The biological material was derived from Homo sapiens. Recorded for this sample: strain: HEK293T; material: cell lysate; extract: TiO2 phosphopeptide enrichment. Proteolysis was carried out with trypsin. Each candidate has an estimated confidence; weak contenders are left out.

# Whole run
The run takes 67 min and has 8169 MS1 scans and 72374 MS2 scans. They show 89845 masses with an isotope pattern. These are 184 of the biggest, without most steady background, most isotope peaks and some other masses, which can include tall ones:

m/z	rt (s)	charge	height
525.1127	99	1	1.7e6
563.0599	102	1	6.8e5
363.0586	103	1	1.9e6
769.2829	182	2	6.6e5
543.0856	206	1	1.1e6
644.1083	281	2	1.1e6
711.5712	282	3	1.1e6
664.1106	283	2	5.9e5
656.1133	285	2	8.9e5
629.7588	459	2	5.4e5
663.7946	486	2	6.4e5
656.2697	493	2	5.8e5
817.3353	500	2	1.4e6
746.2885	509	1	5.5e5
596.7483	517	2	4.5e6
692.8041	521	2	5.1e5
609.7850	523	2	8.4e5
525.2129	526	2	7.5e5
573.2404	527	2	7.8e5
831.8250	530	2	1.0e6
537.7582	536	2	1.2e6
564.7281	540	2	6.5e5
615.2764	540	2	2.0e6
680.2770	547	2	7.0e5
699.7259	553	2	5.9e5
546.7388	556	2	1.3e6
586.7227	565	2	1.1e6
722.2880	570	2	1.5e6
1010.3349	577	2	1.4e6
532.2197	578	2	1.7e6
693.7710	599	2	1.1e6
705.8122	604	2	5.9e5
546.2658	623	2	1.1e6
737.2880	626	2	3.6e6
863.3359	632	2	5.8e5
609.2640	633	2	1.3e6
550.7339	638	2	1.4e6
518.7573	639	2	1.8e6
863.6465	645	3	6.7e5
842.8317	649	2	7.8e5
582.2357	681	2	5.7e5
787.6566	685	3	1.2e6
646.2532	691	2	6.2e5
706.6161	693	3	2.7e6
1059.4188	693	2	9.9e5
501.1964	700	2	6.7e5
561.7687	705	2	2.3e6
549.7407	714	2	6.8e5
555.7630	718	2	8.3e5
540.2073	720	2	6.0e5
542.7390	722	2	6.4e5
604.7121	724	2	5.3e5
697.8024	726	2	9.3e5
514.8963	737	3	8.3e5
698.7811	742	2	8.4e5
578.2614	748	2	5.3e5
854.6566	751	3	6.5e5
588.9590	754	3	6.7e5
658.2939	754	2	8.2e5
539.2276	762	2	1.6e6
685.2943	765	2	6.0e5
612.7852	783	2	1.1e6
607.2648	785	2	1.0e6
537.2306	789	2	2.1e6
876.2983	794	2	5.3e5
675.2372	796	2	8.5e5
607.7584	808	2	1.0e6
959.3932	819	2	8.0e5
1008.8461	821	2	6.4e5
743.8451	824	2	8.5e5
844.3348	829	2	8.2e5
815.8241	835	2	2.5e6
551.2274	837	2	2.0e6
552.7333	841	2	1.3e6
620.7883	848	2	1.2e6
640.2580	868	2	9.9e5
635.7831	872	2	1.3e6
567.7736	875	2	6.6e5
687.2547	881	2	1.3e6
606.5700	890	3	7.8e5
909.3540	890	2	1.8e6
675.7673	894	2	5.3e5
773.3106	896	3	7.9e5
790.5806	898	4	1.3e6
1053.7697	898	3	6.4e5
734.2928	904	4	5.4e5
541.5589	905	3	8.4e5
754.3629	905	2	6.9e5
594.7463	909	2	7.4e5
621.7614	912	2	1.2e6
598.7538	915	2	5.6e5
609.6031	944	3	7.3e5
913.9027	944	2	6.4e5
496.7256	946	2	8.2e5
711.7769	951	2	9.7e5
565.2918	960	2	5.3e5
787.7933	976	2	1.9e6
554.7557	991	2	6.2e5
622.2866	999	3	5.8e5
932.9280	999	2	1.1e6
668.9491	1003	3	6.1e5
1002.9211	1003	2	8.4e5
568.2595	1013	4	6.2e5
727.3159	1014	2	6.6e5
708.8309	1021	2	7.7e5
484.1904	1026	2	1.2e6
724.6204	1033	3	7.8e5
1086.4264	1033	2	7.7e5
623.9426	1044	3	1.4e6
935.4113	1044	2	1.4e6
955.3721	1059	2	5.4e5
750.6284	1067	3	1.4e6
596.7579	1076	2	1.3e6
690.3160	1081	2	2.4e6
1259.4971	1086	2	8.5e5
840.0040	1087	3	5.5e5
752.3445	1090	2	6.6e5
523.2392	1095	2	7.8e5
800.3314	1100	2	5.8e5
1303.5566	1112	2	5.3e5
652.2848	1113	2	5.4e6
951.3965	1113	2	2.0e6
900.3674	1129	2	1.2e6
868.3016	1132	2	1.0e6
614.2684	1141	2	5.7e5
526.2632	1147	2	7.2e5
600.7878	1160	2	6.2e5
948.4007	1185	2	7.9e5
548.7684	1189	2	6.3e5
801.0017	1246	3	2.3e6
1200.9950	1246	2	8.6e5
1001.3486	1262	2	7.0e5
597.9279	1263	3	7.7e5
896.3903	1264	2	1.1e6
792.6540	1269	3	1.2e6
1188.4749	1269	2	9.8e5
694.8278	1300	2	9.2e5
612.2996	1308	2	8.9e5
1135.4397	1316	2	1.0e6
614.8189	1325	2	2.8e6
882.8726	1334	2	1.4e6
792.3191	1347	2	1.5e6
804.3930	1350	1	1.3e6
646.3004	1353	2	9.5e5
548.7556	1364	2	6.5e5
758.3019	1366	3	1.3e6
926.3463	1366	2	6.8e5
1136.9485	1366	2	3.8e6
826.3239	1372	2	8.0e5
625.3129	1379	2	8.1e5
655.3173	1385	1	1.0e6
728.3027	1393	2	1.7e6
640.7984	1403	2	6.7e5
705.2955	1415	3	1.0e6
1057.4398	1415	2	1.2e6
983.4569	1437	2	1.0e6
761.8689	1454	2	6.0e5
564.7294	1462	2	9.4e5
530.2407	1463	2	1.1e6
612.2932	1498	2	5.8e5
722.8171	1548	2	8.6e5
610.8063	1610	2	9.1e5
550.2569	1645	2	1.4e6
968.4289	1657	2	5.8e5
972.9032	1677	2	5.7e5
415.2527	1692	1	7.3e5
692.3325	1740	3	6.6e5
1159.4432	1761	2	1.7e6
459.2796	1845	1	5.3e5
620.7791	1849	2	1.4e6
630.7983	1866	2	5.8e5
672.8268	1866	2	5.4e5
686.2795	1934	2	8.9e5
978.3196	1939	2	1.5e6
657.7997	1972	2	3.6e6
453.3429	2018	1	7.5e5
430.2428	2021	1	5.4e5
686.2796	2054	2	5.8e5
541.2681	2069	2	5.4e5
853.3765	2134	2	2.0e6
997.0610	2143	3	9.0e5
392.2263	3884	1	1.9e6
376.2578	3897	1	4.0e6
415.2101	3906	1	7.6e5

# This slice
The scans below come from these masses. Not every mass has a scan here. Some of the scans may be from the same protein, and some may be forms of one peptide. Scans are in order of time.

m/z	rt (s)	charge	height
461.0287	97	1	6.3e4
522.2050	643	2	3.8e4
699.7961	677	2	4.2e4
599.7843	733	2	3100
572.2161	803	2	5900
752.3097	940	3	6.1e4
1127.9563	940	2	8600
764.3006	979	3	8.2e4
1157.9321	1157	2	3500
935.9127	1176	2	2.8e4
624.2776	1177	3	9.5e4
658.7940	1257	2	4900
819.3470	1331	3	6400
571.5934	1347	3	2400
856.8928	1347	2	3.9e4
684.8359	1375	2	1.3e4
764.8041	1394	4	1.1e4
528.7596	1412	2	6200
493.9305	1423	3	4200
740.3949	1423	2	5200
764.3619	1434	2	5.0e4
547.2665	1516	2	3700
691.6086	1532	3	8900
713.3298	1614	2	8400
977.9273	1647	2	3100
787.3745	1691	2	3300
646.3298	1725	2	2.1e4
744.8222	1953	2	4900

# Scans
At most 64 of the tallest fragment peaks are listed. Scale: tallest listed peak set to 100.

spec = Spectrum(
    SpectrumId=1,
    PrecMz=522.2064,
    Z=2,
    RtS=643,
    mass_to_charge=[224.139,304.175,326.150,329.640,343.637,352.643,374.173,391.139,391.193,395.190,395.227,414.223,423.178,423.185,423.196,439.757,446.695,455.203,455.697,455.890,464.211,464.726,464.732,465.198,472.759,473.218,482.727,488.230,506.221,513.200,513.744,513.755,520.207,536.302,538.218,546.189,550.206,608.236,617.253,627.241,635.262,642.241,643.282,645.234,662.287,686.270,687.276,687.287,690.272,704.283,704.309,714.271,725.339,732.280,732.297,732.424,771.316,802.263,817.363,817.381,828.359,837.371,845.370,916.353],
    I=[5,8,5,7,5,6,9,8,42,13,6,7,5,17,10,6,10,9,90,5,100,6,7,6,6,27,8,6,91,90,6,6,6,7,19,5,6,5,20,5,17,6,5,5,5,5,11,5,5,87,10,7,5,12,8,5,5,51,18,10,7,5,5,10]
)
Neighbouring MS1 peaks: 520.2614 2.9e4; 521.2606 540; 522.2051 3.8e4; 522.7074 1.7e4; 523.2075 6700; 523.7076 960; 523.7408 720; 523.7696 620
Best hit: QIS(ph)EDSER [99%]
From: Msx2-interacting protein (SPEN, Q96T58)
Peak identities: 506.221 is y4, 513.200 is prec-H2O++, 704.283 is y6-H3PO4, 802.263 is y6, 391.193 is y3, 473.218 is prec-H3PO4++, 617.253 is y5-H2O, 817.363 is y7-H3PO4, 635.262 is y5, 374.173 is y3-NH3, 391.139 is b3-H2O, 352.643 is y6-H3PO4++, 771.316 is b7-H3PO4, 224.139 is b2-H2O

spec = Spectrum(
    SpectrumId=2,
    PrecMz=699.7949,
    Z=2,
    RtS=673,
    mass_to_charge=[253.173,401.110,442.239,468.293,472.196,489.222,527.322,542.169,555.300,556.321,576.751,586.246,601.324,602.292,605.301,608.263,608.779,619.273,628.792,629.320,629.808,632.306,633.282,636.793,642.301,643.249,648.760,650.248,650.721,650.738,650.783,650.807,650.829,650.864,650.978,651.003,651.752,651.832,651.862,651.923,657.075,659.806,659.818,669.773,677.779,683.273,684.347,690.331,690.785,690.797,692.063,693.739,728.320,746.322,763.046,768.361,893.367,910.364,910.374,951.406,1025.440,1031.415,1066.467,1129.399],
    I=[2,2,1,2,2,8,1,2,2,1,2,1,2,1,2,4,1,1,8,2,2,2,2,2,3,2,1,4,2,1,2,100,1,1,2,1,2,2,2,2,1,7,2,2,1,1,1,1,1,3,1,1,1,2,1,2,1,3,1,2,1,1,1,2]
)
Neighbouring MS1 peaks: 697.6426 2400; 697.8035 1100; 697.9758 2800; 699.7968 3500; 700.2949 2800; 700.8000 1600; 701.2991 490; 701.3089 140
Best hit: IRDTS(ph)QEPC(cam)GR [65%] or IRDT(ph)SQEPC(cam)GR [25%]
These differ only in where the modification sits.
From: Ankyrin-3 (ANK3, Q12955)
Peak identities for the leading candidate: 650.807 is prec-H3PO4++, 489.222 is y4, 910.364 is b7, 746.322 is y6, 1129.399 is y9, 472.196 is y4-NH3, 643.249 is y10++, 690.785 is prec-H2O++, 1031.415 is y9-H3PO4

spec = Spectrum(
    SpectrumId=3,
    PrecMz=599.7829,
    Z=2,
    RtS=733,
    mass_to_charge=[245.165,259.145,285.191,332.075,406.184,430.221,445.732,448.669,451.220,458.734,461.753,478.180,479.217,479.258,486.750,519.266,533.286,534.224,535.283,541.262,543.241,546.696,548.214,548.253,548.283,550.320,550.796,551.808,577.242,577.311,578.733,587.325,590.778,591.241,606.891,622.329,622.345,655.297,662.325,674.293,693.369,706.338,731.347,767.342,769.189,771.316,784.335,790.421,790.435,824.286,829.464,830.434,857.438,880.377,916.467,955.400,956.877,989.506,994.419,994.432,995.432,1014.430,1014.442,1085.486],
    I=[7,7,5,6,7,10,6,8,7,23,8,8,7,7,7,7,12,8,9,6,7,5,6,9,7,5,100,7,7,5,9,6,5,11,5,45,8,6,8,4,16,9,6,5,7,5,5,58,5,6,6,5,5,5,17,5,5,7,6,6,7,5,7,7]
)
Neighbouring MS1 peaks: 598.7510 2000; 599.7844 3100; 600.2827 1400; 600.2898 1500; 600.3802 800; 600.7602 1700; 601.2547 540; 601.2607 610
Best hit: LAGS(ph)PAPSGHPK [99%]
From: Opioid growth factor receptor (OGFR, Q9NZT2)
Peak identities: 550.796 is prec-H3PO4++, 790.421 is y8, 622.329 is y6, 458.734 is y10-H3PO4++, 916.467 is y10-H3PO4, 693.369 is y7, 430.221 is y9-H3PO4++, 1085.486 is y11, 479.258 is b6-H3PO4, 577.242 is b6, 479.217 is y9++, 543.241 is y11++, 1014.442 is y10, 590.778 is prec-H2O++, 955.400 is b10, 857.438 is b10-H3PO4, 674.293 is b7

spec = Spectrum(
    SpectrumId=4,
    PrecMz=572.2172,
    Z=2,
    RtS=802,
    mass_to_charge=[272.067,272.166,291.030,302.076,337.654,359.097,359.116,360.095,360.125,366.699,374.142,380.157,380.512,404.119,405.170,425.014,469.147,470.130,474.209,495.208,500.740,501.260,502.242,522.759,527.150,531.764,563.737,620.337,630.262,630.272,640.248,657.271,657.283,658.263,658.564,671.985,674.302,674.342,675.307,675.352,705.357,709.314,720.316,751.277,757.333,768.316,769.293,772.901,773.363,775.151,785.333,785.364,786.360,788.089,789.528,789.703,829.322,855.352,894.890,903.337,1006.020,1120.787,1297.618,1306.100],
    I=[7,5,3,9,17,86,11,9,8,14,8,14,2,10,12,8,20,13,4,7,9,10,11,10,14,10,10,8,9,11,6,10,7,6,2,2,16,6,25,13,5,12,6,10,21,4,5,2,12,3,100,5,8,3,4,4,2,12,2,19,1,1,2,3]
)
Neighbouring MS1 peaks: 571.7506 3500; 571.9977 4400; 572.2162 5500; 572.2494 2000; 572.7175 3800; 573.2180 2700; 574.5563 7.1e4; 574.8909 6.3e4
Best hit: not identified

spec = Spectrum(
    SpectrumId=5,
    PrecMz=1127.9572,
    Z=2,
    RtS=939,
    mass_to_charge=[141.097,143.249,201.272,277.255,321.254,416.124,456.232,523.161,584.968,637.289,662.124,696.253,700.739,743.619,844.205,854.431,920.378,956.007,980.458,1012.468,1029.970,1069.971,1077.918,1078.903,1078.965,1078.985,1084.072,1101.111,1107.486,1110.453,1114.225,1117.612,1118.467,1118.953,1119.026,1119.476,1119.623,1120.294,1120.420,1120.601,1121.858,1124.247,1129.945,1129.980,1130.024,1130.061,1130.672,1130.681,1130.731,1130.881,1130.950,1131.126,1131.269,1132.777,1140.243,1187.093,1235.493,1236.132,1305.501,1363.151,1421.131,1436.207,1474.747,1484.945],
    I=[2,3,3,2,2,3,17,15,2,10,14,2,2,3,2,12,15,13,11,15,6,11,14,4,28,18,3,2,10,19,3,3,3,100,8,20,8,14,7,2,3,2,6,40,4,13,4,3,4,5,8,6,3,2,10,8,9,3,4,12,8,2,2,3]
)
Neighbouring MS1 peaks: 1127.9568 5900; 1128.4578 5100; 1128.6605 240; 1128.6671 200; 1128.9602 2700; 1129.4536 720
Best hit: ES(ph)LSTHTSPSQSPNS(ph)VHGSR [5%] or ES(ph)LSTHTSPSQS(ph)PNSVHGSR [5%] or ESLSTHT(ph)SPSQSPNS(ph)VHGSR [5%] or ESLSTHTS(ph)PSQSPNS(ph)VHGSR [5%]
These differ only in where the modification sits.
From: Rabenosyn-5 (RBSN, Q9H1K0), if the peptide is right
Peak identities for the leading candidate: 1118.953 is prec-H2O++, 1078.965 is prec-H3PO4++, 456.232 is y4, 637.289 is b6-H3PO4, 1235.493 is b11, 1305.501 is b12-NH3

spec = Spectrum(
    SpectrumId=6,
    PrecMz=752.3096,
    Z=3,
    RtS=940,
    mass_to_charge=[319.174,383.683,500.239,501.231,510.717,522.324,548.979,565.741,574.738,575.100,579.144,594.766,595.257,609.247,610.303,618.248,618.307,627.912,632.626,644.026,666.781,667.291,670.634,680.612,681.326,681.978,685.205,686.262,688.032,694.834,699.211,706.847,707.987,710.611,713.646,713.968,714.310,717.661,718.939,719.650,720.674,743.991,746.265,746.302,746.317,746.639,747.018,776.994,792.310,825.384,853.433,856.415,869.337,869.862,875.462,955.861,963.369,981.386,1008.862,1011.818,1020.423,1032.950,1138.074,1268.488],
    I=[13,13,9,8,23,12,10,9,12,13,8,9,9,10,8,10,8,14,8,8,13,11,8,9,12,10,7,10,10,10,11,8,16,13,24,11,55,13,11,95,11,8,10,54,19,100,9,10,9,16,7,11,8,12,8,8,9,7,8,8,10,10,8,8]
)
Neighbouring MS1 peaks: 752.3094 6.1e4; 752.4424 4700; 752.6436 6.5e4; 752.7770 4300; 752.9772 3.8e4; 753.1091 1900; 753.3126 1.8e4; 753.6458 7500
Best hit: ESLSTHTS(ph)PSQS(ph)PNSVHGSR [60%] or ESLSTHT(ph)SPSQS(ph)PNSVHGSR [10%] or ESLSTHTS(ph)PSQSPNS(ph)VHGSR [5%] or ESLS(ph)THTSPSQS(ph)PNSVHGSR [5%]
These differ only in where the modification sits.
From: Rabenosyn-5 (RBSN, Q9H1K0), if the peptide is right
Peak identities for the leading candidate: 746.639 is prec-NH3+++, 719.650 is prec-H3PO4+++, 746.302 is prec-H2O+++, 510.717 is y9++, 825.384 is b8-H3PO4, 319.174 is y3, 666.781 is y12++, 574.738 is y10++, 1020.423 is b9, 618.248 is b11++, 609.247 is b11-H2O++, 963.369 is y17++, 500.239 is b5-H2O, 792.310 is y14-NH3++, 565.741 is y10-H2O++, 869.337 is y15++, 853.433 is y8

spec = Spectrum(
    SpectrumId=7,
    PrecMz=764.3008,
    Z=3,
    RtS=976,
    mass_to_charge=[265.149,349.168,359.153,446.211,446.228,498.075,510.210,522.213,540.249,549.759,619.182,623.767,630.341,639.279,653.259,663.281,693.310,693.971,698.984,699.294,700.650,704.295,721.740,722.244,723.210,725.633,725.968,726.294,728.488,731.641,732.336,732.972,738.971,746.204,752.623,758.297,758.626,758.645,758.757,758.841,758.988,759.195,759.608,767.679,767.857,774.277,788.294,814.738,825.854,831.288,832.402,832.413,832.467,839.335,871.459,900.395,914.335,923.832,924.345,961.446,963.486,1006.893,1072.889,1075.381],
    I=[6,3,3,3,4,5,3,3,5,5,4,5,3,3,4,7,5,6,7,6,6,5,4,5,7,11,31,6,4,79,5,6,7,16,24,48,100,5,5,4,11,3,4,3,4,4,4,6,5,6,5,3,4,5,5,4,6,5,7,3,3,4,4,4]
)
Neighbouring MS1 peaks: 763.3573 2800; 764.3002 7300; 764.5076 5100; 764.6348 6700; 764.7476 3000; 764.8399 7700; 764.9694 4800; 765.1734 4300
Best hit: QRGS(ph)ETGS(ph)ETHESDLAPSDK [30%] or QRGS(ph)ETGSET(ph)HESDLAPSDK [25%] or QRGSETGS(ph)ET(ph)HESDLAPSDK [15%] or QRGS(ph)ET(ph)GSETHESDLAPSDK [10%]
These differ only in where the modification sits.
From: Protein PRRC2A (PRRC2A, P48634), if the peptide is right
Peak identities for the leading candidate: 758.626 is prec-NH3+++, 731.641 is prec-H3PO4+++, 758.297 is prec-H2O+++, 831.288 is b14++, 914.335 is b16-H2O++, 540.249 is b5-H3PO4, 832.402 is y8, 722.244 is b6-NH3, 549.759 is y10++, 721.740 is b12-NH3++, 446.228 is y4, 1072.889 is b19++, 349.168 is y3, 630.341 is y6, 961.446 is y9

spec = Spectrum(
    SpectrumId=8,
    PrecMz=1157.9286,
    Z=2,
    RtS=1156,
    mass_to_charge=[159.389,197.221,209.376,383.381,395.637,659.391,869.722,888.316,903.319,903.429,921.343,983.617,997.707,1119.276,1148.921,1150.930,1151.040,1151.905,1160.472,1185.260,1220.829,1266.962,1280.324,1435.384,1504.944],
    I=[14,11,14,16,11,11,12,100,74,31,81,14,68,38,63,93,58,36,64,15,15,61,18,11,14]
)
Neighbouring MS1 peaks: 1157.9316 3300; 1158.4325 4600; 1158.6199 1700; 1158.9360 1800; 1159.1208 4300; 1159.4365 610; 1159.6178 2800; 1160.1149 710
Best hit: unknown

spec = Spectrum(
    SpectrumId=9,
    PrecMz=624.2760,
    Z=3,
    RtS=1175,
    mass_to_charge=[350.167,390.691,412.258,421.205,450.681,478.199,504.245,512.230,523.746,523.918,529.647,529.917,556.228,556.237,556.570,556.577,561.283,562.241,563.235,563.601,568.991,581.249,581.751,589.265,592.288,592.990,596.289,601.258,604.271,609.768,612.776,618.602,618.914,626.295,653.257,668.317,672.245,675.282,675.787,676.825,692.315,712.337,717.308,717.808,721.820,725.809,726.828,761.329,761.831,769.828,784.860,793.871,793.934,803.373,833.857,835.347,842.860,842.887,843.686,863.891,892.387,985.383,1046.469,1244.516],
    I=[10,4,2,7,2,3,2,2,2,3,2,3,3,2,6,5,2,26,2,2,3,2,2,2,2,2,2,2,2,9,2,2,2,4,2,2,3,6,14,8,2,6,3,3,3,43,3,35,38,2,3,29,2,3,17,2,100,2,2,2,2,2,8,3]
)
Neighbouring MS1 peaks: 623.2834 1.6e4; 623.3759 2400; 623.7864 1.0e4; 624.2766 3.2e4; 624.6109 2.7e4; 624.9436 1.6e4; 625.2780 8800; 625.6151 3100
Best hit: SVYATMGDHENRS(ph)PVK [99%]
From: Msx2-interacting protein (SPEN, Q96T58)
Peak identities: 842.860 is y14++, 725.809 is y12++, 761.831 is y13++ M+1, 761.329 is y13++, 793.871 is y14-H3PO4++, 562.241 is y14+++, 833.857 is y14-H2O++, 350.167 is b3, 609.768 is y10++, 676.825 is y12-H3PO4++, 1046.469 is y8, 421.205 is b4, 712.337 is y13-H3PO4++, 675.282 is y11++, 390.691 is y6++, 626.295 is y11-H3PO4++, 717.808 is y12-NH3++ M+1, 717.308 is y12-NH3++, 618.602 is prec-NH3+++, 601.258 is y10-NH3++, 692.315 is b7-H2O, 504.245 is b5-H2O, 581.751 is y9++ M+1, 412.258 is y4-H3PO4, 892.387 is y15++, 523.746 is y8++, 581.249 is y9++

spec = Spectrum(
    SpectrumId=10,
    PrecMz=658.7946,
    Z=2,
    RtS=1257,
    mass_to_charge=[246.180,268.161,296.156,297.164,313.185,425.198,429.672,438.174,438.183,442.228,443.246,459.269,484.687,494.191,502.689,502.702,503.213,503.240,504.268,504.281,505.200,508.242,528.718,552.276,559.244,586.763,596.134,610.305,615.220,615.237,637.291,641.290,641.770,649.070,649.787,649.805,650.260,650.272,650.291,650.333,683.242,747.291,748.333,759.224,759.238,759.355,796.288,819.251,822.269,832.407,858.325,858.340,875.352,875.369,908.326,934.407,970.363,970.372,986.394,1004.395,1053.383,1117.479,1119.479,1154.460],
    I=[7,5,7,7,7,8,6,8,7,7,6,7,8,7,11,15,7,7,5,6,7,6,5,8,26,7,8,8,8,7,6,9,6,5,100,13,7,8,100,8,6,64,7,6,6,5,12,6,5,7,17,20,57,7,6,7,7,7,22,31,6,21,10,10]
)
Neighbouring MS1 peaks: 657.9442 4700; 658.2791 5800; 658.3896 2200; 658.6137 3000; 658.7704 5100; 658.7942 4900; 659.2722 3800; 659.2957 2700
Best hit: QALEQY(ph)EEVK [99%]
From: Switch-associated protein 70 (SWAP70, Q9UH65)
Peak identities: 649.787 is prec-H2O++, 747.291 is y5, 875.352 is y6, 1004.395 is y7, 559.244 is y8++, 986.394 is y7-H2O, 1117.479 is y8, 858.325 is y6-NH3, 502.702 is y7++, 796.288 is b6-NH3, 552.276 is b5-H2O, 650.272 is prec-NH3++, 425.198 is b4-NH3, 246.180 is y2, 438.183 is y6++, 313.185 is b3, 494.191 is y7-NH3++, 442.228 is b4, 296.156 is b3-NH3, 1053.383 is b8-H2O, 429.672 is y6-NH3++, 504.268 is y4

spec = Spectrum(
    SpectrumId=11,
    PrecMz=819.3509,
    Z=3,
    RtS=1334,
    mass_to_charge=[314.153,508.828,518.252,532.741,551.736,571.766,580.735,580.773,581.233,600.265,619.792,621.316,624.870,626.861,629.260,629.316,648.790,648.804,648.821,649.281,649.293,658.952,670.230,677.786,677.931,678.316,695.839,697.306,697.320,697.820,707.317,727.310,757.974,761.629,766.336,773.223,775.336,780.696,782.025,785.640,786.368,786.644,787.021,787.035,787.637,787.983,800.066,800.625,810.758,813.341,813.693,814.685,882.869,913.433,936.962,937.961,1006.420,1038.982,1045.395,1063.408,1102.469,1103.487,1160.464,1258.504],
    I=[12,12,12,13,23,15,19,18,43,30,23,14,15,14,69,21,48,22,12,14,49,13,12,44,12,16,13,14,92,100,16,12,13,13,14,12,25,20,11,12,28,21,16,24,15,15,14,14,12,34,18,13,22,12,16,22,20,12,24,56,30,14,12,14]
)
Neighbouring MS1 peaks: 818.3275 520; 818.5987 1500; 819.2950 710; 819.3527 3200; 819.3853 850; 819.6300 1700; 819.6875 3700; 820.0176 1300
Best hit: DFHGHHHHPPPT(ph)PASSTVSTTE [10%] or DFHGHHHHPPPTPASSTVS(ph)TTE [10%] or DFHGHHHHPPPTPASS(ph)TVSTTE [5%] or DFHGHHHHPPPTPAS(ph)STVSTTE [5%]
These differ only in where the modification sits.
From: Kunitz-type protease inhibitor 1 (SPINT1, O43278), if the peptide is right
Peak identities for the leading candidate: 648.790 is b11++, 813.341 is prec-H2O+++, 600.265 is b10++, 1102.469 is b9, 551.736 is b9++, 1160.464 is y11, 518.252 is y5-H2O

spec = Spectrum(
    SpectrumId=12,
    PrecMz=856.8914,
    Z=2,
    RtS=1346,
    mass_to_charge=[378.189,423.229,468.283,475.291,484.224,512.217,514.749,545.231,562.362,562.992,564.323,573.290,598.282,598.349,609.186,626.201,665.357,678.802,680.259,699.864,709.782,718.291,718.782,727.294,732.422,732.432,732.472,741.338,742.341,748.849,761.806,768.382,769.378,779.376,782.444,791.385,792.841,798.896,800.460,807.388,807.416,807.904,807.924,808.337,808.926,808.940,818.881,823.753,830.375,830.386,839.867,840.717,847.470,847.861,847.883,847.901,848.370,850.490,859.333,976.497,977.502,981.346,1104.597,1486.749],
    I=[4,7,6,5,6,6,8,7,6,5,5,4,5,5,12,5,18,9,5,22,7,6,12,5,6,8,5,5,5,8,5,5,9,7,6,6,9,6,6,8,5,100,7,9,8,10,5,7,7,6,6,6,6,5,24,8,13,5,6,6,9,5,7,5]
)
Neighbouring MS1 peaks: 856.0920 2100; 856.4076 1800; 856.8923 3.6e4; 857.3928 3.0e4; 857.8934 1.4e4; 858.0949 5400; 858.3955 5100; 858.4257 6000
Best hit: SES(ph)PQKEDGLSSQLK [99%]
From: Msx2-interacting protein (SPEN, Q96T58)
Peak identities: 807.904 is prec-H3PO4++, 847.883 is prec-H2O++, 699.864 is y13-H3PO4++, 665.357 is y12++, 848.370 is prec-NH3++, 718.782 is b13-NH3++, 609.186 is b5, 748.849 is y13++, 1104.597 is y10, 718.291 is b13-H2O++, 732.422 is y7, 976.497 is y9, 475.291 is y4, 727.294 is b13++, 598.282 is int(PQKED), 981.346 is b8

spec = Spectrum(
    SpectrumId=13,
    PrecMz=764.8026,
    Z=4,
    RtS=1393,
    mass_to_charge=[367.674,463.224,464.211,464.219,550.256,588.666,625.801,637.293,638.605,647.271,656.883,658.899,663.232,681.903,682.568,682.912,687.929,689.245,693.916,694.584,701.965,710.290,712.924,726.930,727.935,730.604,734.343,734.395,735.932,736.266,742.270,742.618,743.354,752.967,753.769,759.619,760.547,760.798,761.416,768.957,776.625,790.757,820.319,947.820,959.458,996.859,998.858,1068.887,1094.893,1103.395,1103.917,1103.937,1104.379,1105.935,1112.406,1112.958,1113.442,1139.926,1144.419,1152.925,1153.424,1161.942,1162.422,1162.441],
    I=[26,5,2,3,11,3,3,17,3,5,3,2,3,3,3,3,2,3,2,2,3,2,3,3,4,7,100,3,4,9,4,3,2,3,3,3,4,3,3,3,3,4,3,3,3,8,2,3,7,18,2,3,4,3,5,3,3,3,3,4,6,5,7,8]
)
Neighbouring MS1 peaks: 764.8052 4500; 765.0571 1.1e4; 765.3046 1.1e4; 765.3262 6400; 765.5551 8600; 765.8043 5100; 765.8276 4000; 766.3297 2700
Best hit: C(cam)VC(cam)FPGY(ph)TGPSC(cam)GWPSC(cam)PGDC(cam)QGRGR selected as M+1 [20%] or C(cam)VC(cam)FPGYTGPSC(cam)GWPS(ph)C(cam)PGDC(cam)QGRGR selected as M+1 [5%]
These differ only in where the modification sits.
From: Tenascin-X (TNXB, P22105), if the peptide is right
Peak identities for the leading candidate: 1104.379 is b9-H2O

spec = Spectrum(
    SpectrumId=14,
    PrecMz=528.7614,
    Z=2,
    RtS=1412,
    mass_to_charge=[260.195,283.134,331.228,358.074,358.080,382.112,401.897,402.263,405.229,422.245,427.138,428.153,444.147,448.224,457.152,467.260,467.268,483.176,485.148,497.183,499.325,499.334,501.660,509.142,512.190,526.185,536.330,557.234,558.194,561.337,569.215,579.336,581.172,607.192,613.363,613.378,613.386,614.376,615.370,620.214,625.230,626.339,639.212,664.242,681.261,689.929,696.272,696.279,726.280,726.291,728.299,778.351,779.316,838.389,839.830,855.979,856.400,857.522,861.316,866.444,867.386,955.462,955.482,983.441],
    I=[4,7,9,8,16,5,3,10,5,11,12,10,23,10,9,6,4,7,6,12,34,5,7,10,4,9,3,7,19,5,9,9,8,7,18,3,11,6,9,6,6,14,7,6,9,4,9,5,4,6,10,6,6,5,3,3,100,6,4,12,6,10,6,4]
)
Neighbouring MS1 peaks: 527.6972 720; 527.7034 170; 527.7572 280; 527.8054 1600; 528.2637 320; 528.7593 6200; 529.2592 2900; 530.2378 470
Best hit: TVY(ph)NPAALK [99%]
From: RNA-binding protein 26 (RBM26, Q5T8P6)
Peak identities: 856.400 is y7, 499.325 is y5, 444.147 is b3, 558.194 is b4, 613.363 is y6, 955.462 is y8, 402.263 is y4, 331.228 is y3, 779.316 is b7-H2O, 726.291 is b6, 260.195 is y2

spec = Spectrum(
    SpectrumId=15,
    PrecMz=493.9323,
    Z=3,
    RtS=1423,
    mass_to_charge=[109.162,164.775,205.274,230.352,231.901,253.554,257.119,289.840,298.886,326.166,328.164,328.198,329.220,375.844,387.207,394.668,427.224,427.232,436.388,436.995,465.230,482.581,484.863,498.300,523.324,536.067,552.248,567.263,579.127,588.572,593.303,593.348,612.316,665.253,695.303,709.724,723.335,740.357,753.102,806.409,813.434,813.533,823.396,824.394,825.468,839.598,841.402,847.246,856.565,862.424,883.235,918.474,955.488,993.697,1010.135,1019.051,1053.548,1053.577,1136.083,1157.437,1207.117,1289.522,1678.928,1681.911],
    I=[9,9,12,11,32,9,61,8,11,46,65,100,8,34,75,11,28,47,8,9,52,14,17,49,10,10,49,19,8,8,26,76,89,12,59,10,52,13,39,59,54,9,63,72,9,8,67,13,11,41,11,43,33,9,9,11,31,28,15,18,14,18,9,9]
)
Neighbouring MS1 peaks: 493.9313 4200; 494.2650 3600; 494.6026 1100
Best hit: AGGAAVVITEPEHTK [90%]
From: Protein RCC2 (RCC2, Q9P258)
Peak identities: 824.394 is y7-NH3, 841.402 is y7, 328.164 is b5, 823.396 is y7-H2O, 257.119 is b4, 723.335 is y6-NH3, 427.232 is b6, 1053.548 is y9, 593.303 is y5-H2O, 740.357 is y6

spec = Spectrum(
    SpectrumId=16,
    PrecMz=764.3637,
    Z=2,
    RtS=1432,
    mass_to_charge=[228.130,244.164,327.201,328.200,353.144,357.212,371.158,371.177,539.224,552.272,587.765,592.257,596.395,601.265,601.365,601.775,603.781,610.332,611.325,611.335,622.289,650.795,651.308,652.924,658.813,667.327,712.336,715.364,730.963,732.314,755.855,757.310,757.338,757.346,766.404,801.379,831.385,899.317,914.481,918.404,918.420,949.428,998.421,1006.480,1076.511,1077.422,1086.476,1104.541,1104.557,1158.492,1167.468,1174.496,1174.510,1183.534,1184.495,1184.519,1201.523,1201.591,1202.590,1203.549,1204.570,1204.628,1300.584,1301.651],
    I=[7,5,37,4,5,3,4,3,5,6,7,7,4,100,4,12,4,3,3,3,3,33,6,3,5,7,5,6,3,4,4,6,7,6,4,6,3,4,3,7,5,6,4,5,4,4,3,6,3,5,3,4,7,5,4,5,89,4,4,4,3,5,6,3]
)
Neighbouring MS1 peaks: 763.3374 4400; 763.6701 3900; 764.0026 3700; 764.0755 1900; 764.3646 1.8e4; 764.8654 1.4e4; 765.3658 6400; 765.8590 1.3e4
Best hit: NLVPGESVY(ph)GEKR [85%]
From: rRNA 2'-O-methyltransferase fibrillarin (FBL, P22087)
Peak identities: 601.265 is y10++, 1201.523 is y10, 327.201 is b3, 650.795 is y11++, 918.404 is y7, 592.257 is y10-H2O++, 228.130 is b2, 1300.584 is y11, 715.364 is prec-H3PO4++, 732.314 is y5, 755.855 is prec-NH3++, 1184.495 is y10-NH3, 1086.476 is y9-H2O, 831.385 is y6

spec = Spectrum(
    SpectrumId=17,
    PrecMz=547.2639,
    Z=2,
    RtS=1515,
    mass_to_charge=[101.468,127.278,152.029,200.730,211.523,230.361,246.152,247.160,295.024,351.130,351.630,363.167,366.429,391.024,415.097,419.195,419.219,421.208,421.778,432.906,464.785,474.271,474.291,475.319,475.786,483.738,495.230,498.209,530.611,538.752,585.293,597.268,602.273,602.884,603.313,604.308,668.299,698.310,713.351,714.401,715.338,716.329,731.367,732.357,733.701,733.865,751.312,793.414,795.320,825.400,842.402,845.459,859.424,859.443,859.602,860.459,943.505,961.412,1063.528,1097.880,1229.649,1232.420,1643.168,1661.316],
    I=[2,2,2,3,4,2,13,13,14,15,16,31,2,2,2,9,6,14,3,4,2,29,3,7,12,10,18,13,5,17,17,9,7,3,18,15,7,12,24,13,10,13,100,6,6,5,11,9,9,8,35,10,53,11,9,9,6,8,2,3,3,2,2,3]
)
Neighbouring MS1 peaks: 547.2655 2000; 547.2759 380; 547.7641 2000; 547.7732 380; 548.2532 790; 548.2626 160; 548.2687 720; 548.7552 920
Best hit: SFQQELDAR [90%]
From: Translin-associated protein X (TSNAX, Q99598)
Peak identities: 731.367 is y6, 859.424 is y7, 842.402 is y7-NH3, 363.167 is b3, 474.271 is y4, 713.351 is y6-H2O, 603.313 is y5, 495.230 is y8-NH3++, 585.293 is y5-H2O, 538.752 is prec-NH3++, 421.208 is y7-H2O++, 246.152 is y2, 716.329 is b6-NH3, 715.338 is b6-H2O

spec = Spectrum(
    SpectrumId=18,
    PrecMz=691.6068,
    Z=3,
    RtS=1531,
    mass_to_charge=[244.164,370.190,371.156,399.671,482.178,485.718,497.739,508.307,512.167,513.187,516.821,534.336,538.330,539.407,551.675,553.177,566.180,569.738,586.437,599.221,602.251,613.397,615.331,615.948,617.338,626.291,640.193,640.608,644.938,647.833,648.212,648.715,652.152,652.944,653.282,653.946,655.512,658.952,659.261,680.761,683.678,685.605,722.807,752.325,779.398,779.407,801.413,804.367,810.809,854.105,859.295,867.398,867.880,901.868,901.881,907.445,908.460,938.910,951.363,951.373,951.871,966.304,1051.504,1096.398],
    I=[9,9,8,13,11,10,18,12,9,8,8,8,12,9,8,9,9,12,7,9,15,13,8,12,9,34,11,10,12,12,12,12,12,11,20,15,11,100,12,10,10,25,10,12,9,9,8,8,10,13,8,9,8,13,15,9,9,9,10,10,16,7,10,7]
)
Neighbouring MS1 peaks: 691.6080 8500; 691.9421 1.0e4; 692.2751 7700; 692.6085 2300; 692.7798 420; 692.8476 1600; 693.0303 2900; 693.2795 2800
Best hit: TAS(ph)ETRS(ph)EGSEYEEIPK [45%] or TAS(ph)ETRSEGS(ph)EYEEIPK [15%] or TASET(ph)RS(ph)EGSEYEEIPK [10%] or TAS(ph)ET(ph)RSEGSEYEEIPK [10%]
These differ only in where the modification sits.
From: Protein PRRC2A (PRRC2A, P48634), if the peptide is right
Peak identities for the leading candidate: 658.952 is prec-H3PO4+++, 685.605 is prec-H2O+++, 497.739 is y8++, 901.881 is y15-H3PO4++, 752.325 is y12++, 648.715 is b11++ M+1, 648.212 is b11++, 1051.504 is y9, 680.761 is b12-H3PO4++, 244.164 is y2, 907.445 is y7, 599.221 is b11-H3PO4++, 371.156 is b4-H3PO4, 615.331 is y5

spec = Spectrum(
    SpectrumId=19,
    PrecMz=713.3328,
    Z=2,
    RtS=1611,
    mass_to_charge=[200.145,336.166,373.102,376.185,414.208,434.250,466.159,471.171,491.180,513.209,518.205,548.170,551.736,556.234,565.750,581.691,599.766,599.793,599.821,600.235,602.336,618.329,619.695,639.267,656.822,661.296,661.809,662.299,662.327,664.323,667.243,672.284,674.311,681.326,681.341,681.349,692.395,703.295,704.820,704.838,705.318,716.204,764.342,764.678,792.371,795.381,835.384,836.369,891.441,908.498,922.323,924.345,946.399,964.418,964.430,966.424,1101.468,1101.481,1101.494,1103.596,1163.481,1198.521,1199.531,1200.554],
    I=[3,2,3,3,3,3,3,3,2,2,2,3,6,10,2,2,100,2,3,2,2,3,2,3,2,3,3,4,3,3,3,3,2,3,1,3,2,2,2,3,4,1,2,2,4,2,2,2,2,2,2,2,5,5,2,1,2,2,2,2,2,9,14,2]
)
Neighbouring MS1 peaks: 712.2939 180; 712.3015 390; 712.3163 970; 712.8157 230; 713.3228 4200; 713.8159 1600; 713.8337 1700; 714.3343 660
Best hit: NIPHEAFVY(ph)QK [99%]
From: 4'-phosphopantetheine phosphatase (PANK4, Q9NVE7)
Peak identities: 599.766 is y9++, 1199.531 is y9 M+1, 1198.521 is y9, 964.418 is y7, 946.399 is y7-H2O, 792.371 is b7-NH3, 662.327 is b6, 600.235 is y4-NH3, 835.384 is y6, 891.441 is b8-NH3, 518.205 is y3, 1101.481 is y8, 704.820 is prec-NH3++, 764.342 is y5, 681.341 is int(PHEAFV)

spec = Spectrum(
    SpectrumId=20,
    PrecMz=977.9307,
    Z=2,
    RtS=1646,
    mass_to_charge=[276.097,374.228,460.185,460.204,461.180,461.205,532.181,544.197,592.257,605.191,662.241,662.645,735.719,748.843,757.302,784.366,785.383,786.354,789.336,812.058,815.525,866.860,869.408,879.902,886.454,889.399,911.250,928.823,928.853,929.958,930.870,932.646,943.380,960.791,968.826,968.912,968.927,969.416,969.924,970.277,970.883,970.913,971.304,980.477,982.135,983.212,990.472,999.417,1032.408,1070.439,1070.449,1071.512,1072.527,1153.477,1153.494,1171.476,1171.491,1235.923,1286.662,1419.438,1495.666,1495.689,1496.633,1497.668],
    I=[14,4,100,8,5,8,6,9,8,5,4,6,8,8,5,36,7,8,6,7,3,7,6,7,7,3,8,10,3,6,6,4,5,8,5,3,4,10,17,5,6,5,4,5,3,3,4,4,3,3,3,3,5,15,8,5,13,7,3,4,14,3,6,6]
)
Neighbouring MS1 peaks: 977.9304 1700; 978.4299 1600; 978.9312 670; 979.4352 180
Best hit: not identified

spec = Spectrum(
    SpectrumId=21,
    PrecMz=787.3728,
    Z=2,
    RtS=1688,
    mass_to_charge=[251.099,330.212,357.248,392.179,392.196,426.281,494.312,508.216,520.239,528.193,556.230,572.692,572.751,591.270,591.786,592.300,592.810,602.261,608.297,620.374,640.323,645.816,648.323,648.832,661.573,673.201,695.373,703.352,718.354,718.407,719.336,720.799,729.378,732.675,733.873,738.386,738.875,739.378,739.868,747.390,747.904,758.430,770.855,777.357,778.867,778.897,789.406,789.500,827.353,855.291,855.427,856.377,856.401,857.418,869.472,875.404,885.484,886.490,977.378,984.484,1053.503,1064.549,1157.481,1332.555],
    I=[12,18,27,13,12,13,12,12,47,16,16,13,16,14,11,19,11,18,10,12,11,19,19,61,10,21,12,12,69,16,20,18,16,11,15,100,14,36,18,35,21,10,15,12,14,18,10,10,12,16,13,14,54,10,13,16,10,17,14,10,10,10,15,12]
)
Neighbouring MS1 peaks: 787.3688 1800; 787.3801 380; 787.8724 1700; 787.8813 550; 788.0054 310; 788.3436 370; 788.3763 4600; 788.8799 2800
Best hit: DYLQAQHPPS(ph)PIK [99%]
From: Protein Daple (CCDC88C, Q9P219)
Peak identities: 738.386 is prec-H3PO4++, 718.354 is y6, 856.401 is b7, 520.239 is b4, 357.248 is y3, 719.336 is b6, 648.323 is y11++, 778.867 is prec-NH3++, 591.270 is b5, 855.427 is y7, 392.179 is b3, 251.099 is a2, 620.374 is y6-H3PO4, 591.786 is y10++, 885.484 is y8-H3PO4

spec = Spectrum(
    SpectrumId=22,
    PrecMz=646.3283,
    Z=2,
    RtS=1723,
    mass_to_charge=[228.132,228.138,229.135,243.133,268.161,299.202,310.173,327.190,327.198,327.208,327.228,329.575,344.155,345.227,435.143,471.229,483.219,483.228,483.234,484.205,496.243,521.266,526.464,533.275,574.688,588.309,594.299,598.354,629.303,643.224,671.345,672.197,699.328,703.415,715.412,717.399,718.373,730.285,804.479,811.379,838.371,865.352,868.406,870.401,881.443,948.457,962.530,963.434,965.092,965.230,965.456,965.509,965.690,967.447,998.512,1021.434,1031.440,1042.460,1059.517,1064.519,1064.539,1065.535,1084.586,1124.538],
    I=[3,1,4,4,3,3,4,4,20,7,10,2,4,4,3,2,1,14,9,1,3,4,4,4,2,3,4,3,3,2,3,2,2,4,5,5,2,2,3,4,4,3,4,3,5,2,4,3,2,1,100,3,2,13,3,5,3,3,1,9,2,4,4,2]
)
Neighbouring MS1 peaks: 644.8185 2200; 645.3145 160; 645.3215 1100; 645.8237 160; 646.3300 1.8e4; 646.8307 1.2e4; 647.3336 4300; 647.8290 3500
Against scan 16, the neutral mass is about 236.07 Da lighter. Recurring here: scan 16's b2 and b3. Shifted by that mass, divided by the ion's charge: scan 16's y5 to 496.243 (y4 here), y10 to 965.456 (y9 here), y10++ to 483.234 (y9++ here), y11 to 1064.519 (y10 here).
Best hit: NLVPGESVYGEK [90%]
From: rRNA 2'-O-methyltransferase fibrillarin (FBL, P22087)
Peak identities: 965.456 is y9, 327.198 is b3, 483.234 is y9++, 1064.519 is y10, 310.173 is b3-NH3, 811.379 is y7, 868.406 is y8, 228.132 is b2, 496.243 is y4, 998.512 is b10-H2O

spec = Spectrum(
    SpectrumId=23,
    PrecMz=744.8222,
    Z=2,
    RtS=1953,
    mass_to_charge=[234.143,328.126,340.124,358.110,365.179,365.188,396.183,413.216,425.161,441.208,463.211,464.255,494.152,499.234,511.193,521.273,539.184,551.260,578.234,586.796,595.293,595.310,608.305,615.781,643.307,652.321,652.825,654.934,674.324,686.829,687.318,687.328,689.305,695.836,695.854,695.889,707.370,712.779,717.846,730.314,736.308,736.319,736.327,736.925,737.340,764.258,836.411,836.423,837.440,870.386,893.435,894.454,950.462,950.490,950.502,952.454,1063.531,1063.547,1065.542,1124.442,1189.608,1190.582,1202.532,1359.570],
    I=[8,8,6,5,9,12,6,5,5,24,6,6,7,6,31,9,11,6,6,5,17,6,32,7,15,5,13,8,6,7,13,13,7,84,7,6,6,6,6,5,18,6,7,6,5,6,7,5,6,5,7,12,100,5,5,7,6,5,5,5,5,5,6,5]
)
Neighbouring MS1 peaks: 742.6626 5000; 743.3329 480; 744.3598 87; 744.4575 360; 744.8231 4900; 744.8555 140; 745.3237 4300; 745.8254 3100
Best hit: SNS(ph)GLGGEVSGVMSK [95%]
From: LIM domain-containing protein 1 (LIMD1, Q9UGP4)
Peak identities: 950.462 is y10, 695.836 is prec-H3PO4++, 608.305 is y6, 441.208 is b5-H3PO4, 736.308 is prec-NH3++, 595.293 is y13-H3PO4++, 365.188 is y3, 539.184 is b5, 521.273 is y5, 328.126 is b4-H3PO4, 234.143 is y2, 893.435 is y9, 464.255 is y4, 707.370 is y7, 764.258 is b8-H2O, 836.423 is y8, 1189.608 is y13-H3PO4, 1063.547 is y11, 1124.442 is b12, 870.386 is b10-H3PO4, 652.321 is y14-H3PO4++

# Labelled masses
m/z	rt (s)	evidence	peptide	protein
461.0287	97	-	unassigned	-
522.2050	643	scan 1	QIS(ph)EDSER	SPEN
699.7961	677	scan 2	IRDTS(ph)QEPC(cam)GR (site uncertain)	ANK3
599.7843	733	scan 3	LAGS(ph)PAPSGHPK	OGFR
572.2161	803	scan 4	unassigned	-
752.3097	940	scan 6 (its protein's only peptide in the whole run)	ESLSTHTS(ph)PSQS(ph)PNSVHGSR (uncertain)	RBSN, if the peptide is right (rests on one peptide)
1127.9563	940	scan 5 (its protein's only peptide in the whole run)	ES(ph)LSTHTSPSQSPNS(ph)VHGSR (only a guess)	RBSN, if the peptide is right (rests on one peptide)
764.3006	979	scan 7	QRGS(ph)ETGS(ph)ETHESDLAPSDK (only a guess)	PRRC2A, if the peptide is right
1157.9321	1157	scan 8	unassigned	-
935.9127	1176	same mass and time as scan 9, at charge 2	SVYATMGDHENRS(ph)PVK	SPEN
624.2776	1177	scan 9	SVYATMGDHENRS(ph)PVK	SPEN
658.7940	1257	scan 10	QALEQY(ph)EEVK	SWAP70
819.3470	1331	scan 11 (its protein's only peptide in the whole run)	DFHGHHHHPPPT(ph)PASSTVSTTE (only a guess)	SPINT1, if the peptide is right (rests on one peptide)
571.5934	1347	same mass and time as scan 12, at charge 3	SES(ph)PQKEDGLSSQLK	SPEN
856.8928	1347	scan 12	SES(ph)PQKEDGLSSQLK	SPEN
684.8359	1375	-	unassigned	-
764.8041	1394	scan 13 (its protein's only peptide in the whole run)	C(cam)VC(cam)FPGY(ph)TGPSC(cam)GWPSC(cam)PGDC(cam)QGRGR selected as M+1 (only a guess)	TNXB, if the peptide is right (rests on one peptide)
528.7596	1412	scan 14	TVY(ph)NPAALK	RBM26
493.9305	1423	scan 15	AGGAAVVITEPEHTK	RCC2
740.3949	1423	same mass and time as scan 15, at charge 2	AGGAAVVITEPEHTK	RCC2
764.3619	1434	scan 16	NLVPGESVY(ph)GEKR	FBL
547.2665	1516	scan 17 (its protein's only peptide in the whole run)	SFQQELDAR	TSNAX (rests on one peptide)
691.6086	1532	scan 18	TAS(ph)ETRS(ph)EGSEYEEIPK (only a guess)	PRRC2A, if the peptide is right
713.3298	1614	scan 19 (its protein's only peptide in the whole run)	NIPHEAFVY(ph)QK	PANK4 (rests on one peptide)
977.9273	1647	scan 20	unassigned	-
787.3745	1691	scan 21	DYLQAQHPPS(ph)PIK	CCDC88C
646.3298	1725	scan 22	NLVPGESVYGEK	FBL
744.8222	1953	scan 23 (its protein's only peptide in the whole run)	SNS(ph)GLGGEVSGVMSK	LIMD1 (rests on one peptide)

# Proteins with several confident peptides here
- Scans 1, 9 and 12: 3 peptides of Msx2-interacting protein (SPEN, Q96T58). These scans cover residues 1250-1257, 1906-1921 and 2124-2138 of its 3664 residues.
- Scans 16 and 22: 2 peptides of rRNA 2'-O-methyltransferase fibrillarin (FBL, P22087). These scans cover residues 110-122 of its 321 residues.